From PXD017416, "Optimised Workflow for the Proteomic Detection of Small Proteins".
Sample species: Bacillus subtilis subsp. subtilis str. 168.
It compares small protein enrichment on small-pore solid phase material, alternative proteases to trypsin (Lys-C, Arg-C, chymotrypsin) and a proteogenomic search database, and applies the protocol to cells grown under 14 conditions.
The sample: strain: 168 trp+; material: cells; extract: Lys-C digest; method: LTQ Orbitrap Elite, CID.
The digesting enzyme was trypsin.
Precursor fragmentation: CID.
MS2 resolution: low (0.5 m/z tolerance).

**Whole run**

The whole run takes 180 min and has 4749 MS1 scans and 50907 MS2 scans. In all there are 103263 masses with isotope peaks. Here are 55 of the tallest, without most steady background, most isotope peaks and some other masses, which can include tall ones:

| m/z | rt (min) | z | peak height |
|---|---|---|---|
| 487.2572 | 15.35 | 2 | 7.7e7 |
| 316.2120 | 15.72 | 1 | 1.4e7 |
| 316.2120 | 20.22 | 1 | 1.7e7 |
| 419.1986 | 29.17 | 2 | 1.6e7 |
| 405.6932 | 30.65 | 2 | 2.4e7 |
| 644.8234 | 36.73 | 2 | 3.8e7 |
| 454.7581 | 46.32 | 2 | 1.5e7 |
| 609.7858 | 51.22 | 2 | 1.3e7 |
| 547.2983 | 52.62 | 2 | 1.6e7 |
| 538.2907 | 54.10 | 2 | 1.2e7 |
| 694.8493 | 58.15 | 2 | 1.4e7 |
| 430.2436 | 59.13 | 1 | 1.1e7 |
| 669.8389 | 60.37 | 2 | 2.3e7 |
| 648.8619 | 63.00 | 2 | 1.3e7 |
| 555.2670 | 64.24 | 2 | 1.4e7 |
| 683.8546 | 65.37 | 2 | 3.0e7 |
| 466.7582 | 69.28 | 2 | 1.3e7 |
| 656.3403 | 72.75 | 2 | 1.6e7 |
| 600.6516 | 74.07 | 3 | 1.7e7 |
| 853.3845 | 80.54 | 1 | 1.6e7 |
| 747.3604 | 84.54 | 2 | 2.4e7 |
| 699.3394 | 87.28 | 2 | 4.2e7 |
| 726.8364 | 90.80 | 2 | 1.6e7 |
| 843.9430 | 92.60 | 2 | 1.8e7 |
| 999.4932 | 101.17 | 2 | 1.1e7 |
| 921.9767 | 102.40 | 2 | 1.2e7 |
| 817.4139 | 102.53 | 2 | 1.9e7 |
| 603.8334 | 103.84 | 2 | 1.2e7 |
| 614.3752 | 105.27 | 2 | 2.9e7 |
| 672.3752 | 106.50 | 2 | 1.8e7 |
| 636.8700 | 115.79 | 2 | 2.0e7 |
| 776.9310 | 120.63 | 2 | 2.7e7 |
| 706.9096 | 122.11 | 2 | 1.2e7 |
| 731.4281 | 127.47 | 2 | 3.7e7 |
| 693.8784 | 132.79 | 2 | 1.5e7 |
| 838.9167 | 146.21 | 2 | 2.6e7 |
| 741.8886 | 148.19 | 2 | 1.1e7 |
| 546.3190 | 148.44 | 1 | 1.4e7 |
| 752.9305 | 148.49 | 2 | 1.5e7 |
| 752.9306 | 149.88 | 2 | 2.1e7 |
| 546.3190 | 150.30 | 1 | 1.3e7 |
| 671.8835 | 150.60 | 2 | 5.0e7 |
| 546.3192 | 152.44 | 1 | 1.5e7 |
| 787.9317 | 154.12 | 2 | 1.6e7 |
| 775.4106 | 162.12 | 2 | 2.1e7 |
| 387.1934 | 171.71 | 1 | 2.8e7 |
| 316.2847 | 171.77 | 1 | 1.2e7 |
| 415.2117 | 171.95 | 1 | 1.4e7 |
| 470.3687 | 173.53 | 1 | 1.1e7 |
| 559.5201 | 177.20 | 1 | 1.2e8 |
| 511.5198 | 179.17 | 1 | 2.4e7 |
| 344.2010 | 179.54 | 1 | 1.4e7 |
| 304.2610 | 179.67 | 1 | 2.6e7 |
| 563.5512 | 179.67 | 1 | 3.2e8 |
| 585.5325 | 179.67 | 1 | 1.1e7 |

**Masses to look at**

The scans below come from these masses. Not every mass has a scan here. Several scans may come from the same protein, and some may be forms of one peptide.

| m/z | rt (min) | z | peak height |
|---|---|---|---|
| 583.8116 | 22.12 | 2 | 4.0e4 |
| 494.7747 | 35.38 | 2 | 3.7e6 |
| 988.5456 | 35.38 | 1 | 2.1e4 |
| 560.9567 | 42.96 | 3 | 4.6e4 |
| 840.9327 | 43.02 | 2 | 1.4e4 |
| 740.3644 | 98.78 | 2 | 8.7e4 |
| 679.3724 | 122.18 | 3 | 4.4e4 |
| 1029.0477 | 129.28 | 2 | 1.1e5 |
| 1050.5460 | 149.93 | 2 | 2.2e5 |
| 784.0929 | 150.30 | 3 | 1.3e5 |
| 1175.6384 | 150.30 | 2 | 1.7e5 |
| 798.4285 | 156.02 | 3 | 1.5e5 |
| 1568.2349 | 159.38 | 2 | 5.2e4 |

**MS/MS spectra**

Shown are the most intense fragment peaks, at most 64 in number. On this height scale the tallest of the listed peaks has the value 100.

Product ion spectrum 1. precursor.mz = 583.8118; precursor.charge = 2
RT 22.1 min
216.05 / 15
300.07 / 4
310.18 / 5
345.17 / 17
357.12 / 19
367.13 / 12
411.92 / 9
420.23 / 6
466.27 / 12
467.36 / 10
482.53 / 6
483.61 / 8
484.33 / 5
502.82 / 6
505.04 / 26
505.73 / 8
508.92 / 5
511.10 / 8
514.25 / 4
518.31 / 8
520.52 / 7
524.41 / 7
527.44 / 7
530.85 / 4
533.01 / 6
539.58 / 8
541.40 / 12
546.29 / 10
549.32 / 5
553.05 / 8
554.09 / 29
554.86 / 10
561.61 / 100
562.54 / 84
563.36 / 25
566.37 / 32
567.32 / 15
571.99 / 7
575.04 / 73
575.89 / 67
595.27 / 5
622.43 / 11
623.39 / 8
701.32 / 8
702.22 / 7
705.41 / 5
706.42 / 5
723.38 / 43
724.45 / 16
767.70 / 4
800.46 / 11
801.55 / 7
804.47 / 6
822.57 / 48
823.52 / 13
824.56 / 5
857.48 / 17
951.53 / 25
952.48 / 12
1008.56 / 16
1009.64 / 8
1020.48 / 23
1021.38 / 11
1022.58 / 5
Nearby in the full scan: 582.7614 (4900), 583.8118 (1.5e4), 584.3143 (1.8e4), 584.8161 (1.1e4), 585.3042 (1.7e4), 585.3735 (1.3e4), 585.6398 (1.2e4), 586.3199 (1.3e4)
Assignments:
310.18	y2
367.13	y3
466.27	y4
622.43	y5
723.38	y6
822.57	y7
411.92	y7²⁺
951.53	y8
1008.56	y9
505.04	y9²⁺
216.05	b2
345.17	b3
701.32	b6
800.46	b7
857.48	b8
1020.48	b9
705.41	y6-H2O
706.42	y6-NH3
804.47	y7-H2O
575.04	prec-H2O²⁺
724.45	y6 iso1
801.55	b7 iso1
823.52	y7 iso1
952.48	y8 iso1
1009.64	y9 iso1
1021.38	b9 iso1
Suggested sequence: [Carbamidomethyl]-TGEVTRVGYK
Match probability: 85%
Alternative assignments: something else (confidence 15%)
Source protein: Large ribosomal subunit protein uL24 (rplX, P0CI78)

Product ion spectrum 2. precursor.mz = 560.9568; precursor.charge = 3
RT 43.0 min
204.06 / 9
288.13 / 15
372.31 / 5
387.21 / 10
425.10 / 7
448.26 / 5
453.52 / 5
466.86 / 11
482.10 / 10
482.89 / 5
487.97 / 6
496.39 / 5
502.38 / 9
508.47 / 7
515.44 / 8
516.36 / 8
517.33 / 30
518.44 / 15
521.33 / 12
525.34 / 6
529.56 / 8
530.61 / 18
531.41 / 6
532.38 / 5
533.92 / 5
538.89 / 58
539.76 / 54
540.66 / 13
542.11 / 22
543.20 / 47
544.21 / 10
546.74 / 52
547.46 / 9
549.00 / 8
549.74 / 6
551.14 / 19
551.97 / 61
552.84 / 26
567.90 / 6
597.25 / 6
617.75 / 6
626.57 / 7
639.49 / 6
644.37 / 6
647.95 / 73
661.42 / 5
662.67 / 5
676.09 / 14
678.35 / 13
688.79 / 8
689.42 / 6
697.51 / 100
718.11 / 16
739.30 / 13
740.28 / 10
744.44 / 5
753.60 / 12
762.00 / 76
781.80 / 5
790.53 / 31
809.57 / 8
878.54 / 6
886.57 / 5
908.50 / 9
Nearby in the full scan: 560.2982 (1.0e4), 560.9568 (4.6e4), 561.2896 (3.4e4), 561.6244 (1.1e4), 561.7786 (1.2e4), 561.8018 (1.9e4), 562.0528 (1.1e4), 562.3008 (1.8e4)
Assignments:
204.06	y2
448.26	y4
547.46	y5
597.25	y10²⁺
647.95	y11²⁺
697.51	y12²⁺
762.00	y13²⁺
790.53	y14²⁺
288.13	b3
387.21	b4
644.37	b6
372.31	b7²⁺
482.10	b9²⁺
567.90	b10²⁺
739.30	b13²⁺
Suggested sequence: TGEVTRVGYK[Carbamyl]VEDGK
Match probability: 90%
Source protein: Large ribosomal subunit protein uL24 (rplX, P0CI78)

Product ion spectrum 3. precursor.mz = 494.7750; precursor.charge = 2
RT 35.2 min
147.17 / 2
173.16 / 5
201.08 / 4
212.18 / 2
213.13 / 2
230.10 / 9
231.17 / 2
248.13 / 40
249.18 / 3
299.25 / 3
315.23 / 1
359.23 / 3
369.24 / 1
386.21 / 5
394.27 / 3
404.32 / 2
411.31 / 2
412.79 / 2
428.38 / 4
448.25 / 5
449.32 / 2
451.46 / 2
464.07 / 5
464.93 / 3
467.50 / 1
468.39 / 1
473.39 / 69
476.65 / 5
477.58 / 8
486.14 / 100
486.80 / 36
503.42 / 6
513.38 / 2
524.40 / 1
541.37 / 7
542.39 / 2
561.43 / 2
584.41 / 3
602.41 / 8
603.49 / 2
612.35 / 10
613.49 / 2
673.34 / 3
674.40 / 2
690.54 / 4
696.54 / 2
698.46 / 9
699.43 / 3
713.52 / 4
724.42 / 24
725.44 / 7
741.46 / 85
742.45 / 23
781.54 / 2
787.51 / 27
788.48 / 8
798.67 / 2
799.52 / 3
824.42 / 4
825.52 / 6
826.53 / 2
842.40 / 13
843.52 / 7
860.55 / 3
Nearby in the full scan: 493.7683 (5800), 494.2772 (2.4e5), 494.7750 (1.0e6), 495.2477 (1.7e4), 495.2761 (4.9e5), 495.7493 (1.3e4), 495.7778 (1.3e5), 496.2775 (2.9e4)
Assignments:
147.17	y1
248.13	y2
448.25	y4
299.25	b2
428.38	b3
541.37	b4
612.35	b5
741.46	b6
842.40	b7
230.10	y2-H2O
359.23	y3-H2O
673.34	y6-NH3
724.42	b6-NH3
824.42	b7-H2O
486.14	prec-H2O²⁺
449.32	y4 iso1
542.39	b4 iso1
613.49	b5 iso1
725.44	b6-NH3 iso1
742.45	b6 iso1
843.52	b7 iso1
Suggested sequence: [Carbamyl]-VREIAETK
Match probability: 85%
Alternative assignments: something else (confidence 15%)
Source protein: Large ribosomal subunit protein uL11 (rplK, Q06796)

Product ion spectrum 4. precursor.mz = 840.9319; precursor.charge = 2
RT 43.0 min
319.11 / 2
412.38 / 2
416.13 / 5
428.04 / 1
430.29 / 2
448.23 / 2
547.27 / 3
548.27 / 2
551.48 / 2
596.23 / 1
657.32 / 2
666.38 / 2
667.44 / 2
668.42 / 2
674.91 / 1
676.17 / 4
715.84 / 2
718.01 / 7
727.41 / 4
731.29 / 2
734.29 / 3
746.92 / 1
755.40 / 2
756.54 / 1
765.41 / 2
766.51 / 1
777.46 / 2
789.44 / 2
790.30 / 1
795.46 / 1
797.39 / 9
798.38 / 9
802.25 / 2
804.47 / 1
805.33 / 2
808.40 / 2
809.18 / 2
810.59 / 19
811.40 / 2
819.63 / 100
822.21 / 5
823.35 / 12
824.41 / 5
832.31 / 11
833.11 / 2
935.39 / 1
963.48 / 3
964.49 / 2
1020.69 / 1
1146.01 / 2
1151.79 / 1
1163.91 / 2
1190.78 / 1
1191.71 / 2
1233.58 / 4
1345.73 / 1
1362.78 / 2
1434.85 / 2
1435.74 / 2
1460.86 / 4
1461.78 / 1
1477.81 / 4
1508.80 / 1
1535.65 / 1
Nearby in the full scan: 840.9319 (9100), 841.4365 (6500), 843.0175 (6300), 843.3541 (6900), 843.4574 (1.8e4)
Assignments:
547.27	y5
963.48	b9
1233.58	b11
1362.78	b12
1477.81	b13
430.29	y4-H2O
1460.86	b13-NH3
1461.78	b13-NH3 iso1
Suggested sequence: TGEVTRVGYK[Carbamyl]VEDGK
Match probability: 25%
Alternative assignments: [Carbamyl]-TGEVTRVGYKVEDGK (confidence 15%); something else (confidence 60%)
Source protein: Large ribosomal subunit protein uL24 (rplX, P0CI78), if the peptide is right

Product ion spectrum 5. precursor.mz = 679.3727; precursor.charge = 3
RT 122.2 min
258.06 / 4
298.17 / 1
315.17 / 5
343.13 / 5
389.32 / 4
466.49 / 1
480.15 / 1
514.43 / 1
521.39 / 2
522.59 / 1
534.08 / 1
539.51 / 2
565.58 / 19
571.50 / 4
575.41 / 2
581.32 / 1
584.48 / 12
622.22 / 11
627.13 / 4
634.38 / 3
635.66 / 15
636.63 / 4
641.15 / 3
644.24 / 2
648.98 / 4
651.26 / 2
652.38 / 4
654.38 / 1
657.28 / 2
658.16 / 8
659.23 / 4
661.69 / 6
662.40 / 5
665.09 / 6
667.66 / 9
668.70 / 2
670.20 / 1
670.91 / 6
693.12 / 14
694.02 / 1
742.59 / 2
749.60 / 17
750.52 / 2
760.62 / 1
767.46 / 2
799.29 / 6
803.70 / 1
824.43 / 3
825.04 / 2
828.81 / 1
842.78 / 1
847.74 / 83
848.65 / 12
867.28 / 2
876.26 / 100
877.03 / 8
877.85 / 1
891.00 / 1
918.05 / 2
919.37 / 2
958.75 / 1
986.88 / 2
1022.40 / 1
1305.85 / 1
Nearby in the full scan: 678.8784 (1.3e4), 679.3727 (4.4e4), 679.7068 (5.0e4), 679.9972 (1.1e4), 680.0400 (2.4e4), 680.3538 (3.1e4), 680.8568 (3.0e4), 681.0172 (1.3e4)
Assignments:
389.32	y3
571.50	y10²⁺
635.66	y11²⁺
693.12	y12²⁺
749.60	y13²⁺
799.29	y14²⁺
847.74	y15²⁺
565.58	y15³⁺
876.26	y16²⁺
584.48	y16³⁺
641.15	y18³⁺
343.13	b4
652.38	b7
767.46	b8
824.43	b16²⁺
521.39	b6-H2O
634.38	b7-H2O
315.17	a4
622.22	y17³⁺ or b12-H2O²⁺
Suggested sequence: N[Deamidated]GIGPVIDQPIRSLADIEK
Match probability: 95%
Source protein: Uroporphyrinogen decarboxylase (hemE, P32395)

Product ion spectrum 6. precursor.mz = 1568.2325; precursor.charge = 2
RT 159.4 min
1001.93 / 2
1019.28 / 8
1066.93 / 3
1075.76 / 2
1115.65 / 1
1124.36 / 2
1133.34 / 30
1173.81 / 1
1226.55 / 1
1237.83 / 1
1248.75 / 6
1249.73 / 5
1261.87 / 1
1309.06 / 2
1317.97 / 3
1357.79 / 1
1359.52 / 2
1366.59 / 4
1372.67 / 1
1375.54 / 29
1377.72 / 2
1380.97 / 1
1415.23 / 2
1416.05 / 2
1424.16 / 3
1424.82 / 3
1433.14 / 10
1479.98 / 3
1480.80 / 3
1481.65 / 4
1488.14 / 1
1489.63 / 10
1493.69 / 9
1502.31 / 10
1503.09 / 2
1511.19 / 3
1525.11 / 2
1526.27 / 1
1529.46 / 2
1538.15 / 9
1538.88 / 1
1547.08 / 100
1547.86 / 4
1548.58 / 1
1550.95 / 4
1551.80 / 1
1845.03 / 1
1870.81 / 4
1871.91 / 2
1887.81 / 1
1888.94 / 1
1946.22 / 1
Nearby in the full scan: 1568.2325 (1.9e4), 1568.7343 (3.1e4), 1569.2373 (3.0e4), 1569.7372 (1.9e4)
Assignments:
1248.75	y12
1133.34	y21²⁺
1375.54	y26²⁺
1433.14	y27²⁺
1870.81	b17-NH3
1249.73	y12 iso1
1871.91	b17-NH3 iso1
Suggested sequence: [Carbamyl]-MPDLNAADVEAAMRMVEGTARSMGIVIED
Match probability: 35%
Alternative assignments: something else (confidence 65%)
Source protein: Large ribosomal subunit protein uL11 (rplK, Q06796), if the peptide is right

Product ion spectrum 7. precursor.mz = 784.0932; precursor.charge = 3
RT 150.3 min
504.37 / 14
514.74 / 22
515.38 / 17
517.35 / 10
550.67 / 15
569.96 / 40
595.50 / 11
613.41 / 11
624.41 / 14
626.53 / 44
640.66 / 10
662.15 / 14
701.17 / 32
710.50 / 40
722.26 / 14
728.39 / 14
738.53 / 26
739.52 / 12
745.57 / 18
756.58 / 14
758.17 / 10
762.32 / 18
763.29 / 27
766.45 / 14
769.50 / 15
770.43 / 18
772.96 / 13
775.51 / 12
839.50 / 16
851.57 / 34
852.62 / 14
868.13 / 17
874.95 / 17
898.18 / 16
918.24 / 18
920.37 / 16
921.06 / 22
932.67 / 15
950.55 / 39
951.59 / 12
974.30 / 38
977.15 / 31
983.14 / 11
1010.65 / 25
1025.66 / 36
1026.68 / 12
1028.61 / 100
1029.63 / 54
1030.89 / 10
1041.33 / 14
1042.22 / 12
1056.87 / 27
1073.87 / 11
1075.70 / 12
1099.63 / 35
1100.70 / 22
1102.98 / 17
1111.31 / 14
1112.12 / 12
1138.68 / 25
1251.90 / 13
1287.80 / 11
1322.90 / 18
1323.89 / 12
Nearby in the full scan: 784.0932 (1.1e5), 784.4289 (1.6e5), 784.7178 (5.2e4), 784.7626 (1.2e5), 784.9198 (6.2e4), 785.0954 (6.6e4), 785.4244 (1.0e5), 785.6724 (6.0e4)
Assignments:
517.35	y4
745.57	y6
1028.61	y8
1099.63	y9
983.14	y17²⁺
1075.70	y19²⁺
613.41	b6
1025.66	b10
1138.68	b11
569.96	b11²⁺
626.53	b12²⁺
1322.90	b13
662.15	b13²⁺
710.50	b14²⁺
868.13	b16²⁺
974.30	b18²⁺
1010.65	y8-H2O
504.37	b10-H2O²⁺
1026.68	b10 iso1
1029.63	y8 iso1
1100.70	y9 iso1
1323.89	b13 iso1
Suggested sequence: TVQGNLDPSILLAPWEVIEQK
Match probability: 99%
Source protein: Uroporphyrinogen decarboxylase (hemE, P32395)

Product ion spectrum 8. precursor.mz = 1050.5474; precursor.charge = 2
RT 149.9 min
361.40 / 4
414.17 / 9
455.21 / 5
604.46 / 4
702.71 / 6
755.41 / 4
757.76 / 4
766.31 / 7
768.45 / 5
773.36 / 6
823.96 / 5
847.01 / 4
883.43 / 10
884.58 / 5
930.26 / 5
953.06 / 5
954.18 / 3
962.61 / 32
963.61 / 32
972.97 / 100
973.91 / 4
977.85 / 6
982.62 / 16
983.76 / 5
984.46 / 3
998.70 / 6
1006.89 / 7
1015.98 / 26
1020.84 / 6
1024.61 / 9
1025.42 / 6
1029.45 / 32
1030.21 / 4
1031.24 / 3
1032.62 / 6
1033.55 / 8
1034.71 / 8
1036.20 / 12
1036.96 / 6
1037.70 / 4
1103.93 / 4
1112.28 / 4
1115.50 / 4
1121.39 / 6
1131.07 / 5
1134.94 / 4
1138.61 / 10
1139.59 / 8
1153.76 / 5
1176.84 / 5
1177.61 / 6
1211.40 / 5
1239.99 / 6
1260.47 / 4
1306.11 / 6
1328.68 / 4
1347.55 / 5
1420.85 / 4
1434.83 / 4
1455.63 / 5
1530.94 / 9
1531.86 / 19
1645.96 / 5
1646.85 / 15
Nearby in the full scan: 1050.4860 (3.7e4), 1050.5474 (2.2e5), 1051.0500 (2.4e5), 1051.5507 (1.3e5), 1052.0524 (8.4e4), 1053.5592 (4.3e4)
Assignments:
361.40	y3
962.61	y8
1176.84	y10
1530.94	y13
1645.96	y14
972.97	y17²⁺
455.21	b4
1138.61	b10
963.61	y17-H2O²⁺
768.45	a7
1139.59	b10 iso1
Suggested sequence: [Carbamyl]-LGQIDPEQDVPYVLETIK
Match probability: 35%
Alternative assignments: something else (confidence 65%)
Source protein: Uroporphyrinogen decarboxylase (hemE, P32395), if the peptide is right

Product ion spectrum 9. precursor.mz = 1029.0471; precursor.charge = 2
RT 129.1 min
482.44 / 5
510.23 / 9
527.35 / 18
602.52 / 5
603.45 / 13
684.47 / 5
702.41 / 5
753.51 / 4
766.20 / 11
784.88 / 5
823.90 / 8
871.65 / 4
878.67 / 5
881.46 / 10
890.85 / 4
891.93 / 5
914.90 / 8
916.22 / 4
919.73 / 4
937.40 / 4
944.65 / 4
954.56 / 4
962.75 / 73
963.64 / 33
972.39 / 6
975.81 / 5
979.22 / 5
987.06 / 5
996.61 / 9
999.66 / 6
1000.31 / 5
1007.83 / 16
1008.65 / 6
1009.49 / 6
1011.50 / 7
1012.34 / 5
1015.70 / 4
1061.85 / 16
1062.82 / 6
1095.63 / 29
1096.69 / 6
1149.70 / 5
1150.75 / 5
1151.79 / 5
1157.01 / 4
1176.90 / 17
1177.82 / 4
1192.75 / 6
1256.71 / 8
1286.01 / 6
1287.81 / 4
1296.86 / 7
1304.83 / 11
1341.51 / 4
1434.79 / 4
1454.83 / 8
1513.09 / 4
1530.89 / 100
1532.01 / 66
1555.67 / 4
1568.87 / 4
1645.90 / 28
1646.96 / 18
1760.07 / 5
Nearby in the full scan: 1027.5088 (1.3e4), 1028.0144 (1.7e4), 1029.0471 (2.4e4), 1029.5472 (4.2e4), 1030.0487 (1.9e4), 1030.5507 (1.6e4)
Assignments:
603.45	y5
702.41	y6
962.75	y8
1061.85	y9
1176.90	y10
1304.83	y11
1530.89	y13
766.20	y13²⁺
1645.90	y14
823.90	y14²⁺
527.35	b5
753.51	b7
881.46	b8
996.61	b9
1095.63	b10
1192.75	b11
1454.83	b13
684.47	y6-H2O
944.65	y8-H2O
1287.81	y11-NH3
510.23	b5-NH3
963.64	y8 iso1
1062.82	y9 iso1
1096.69	b10 iso1
1177.82	y10 iso1
1532.01	y13 iso1
1646.96	y14 iso1
Suggested sequence: LGQIDPEQDVPYVLETIK
Match probability: 99%
Source protein: Uroporphyrinogen decarboxylase (hemE, P32395)

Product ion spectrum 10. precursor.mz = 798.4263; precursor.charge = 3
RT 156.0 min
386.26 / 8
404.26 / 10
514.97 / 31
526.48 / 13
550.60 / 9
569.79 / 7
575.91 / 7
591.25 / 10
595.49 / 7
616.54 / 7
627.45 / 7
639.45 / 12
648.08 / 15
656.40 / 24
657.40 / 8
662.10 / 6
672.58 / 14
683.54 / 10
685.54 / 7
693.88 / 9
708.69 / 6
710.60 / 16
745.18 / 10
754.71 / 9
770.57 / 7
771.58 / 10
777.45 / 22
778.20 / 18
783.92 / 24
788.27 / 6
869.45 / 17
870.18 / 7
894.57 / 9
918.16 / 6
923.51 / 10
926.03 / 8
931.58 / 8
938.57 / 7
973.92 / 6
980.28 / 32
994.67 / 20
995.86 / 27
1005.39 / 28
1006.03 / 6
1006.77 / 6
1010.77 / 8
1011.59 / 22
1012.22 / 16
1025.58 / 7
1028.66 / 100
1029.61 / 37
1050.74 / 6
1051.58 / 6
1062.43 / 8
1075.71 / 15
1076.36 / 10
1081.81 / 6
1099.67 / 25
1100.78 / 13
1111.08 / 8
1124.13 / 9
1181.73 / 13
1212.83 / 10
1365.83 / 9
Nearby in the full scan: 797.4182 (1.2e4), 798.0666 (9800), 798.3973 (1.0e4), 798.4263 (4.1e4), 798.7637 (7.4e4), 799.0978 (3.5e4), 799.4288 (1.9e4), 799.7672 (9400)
Assignments:
404.26	y3
616.54	y5
931.58	y7
1028.66	y8
514.97	y8²⁺
1099.67	y9
550.60	y9²⁺
1212.83	y10
869.45	y15²⁺
926.03	y16²⁺
1075.71	y19²⁺
656.40	b6
771.58	b7
1181.73	b11
591.25	b11²⁺
648.08	b12²⁺
1365.83	b13
683.54	b13²⁺
995.86	b18²⁺
1124.13	b20²⁺
938.57	b9-NH3
386.26	y3-H2O or b7²⁺
1011.59	y18²⁺ or y8-NH3
657.40	b6 iso1
1029.61	y8 iso1
1100.78	y9 iso1
Suggested sequence: [Carbamyl]-TVQGNLDPSILLAPWEVIEQK
Match probability: 45%
Alternative assignments: something else (confidence 55%)
Source protein: Uroporphyrinogen decarboxylase (hemE, P32395), if the peptide is right

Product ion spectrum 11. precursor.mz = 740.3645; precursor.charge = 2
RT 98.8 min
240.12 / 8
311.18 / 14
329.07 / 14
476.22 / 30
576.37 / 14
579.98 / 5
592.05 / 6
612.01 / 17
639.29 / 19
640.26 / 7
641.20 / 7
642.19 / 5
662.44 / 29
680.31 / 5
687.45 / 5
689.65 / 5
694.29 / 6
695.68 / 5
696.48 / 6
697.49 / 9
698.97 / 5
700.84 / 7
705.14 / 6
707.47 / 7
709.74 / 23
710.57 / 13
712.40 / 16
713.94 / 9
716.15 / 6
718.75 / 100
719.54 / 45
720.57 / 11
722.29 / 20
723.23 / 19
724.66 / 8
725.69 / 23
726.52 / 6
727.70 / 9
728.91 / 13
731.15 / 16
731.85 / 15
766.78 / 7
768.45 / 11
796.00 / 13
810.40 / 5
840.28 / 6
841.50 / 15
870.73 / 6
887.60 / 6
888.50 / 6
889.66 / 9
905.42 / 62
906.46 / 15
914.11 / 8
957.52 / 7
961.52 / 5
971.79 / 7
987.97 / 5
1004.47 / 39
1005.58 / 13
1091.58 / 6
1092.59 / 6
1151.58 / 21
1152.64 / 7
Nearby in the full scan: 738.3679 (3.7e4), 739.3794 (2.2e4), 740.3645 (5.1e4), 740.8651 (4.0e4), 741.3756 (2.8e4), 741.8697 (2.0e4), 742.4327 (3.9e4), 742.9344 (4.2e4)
Assignments:
639.29	y5
768.45	y6
905.42	y7
1004.47	y8
1151.58	y9
576.37	y9²⁺
612.01	y10²⁺
662.44	y11²⁺
329.07	b3
712.40	b6
841.50	b7
1091.58	b9
240.12	b2-H2O
311.18	b3-H2O
694.29	b6-H2O
476.22	y4 or b4
731.15	prec-H2O²⁺
640.26	y5 iso1
906.46	y7 iso1
1005.58	y8 iso1
1152.64	y9 iso1
Suggested sequence: [Carbamyl]-LTAFVHEYSQNK
Match probability: 85%
Alternative assignments: something else (confidence 15%)
Source protein: Uroporphyrinogen decarboxylase (hemE, P32395)

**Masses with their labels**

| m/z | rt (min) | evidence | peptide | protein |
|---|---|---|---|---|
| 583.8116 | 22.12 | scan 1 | [Carbamidomethyl]-TGEVTRVGYK | rplX |
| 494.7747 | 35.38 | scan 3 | [Carbamyl]-VREIAETK | rplK |
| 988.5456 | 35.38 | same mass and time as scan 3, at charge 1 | [Carbamyl]-VREIAETK | rplK |
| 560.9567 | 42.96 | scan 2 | TGEVTRVGYK[Carbamyl]VEDGK | rplX |
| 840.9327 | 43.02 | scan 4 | TGEVTRVGYK[Carbamyl]VEDGK (only a guess) | rplX, if the peptide is right |
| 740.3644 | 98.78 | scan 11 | [Carbamyl]-LTAFVHEYSQNK | hemE |
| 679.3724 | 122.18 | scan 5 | N[Deamidated]GIGPVIDQPIRSLADIEK | hemE |
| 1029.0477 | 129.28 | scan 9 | LGQIDPEQDVPYVLETIK | hemE |
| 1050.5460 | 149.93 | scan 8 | [Carbamyl]-LGQIDPEQDVPYVLETIK (only a guess) | hemE, if the peptide is right |
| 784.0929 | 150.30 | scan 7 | TVQGNLDPSILLAPWEVIEQK | hemE |
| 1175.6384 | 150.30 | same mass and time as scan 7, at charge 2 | TVQGNLDPSILLAPWEVIEQK | hemE |
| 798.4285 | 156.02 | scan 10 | [Carbamyl]-TVQGNLDPSILLAPWEVIEQK (only a guess) | hemE, if the peptide is right |
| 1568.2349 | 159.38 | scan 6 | [Carbamyl]-MPDLNAADVEAAMRMVEGTARSMGIVIED (only a guess) | rplK, if the peptide is right |

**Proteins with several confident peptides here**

- Scans 1 and 2: 2 peptides of Large ribosomal subunit protein uL24 (rplX, P0CI78). These scans cover residues 75-89 of its 103 residues. Scan 4 may belong here too.
- Scans 5, 7, 9 and 11: 4 peptides of Uroporphyrinogen decarboxylase (hemE, P32395). These scans cover residues 94-130, 282-302 and 336-347 of its 353 residues. Scans 8 and 10 may belong here too.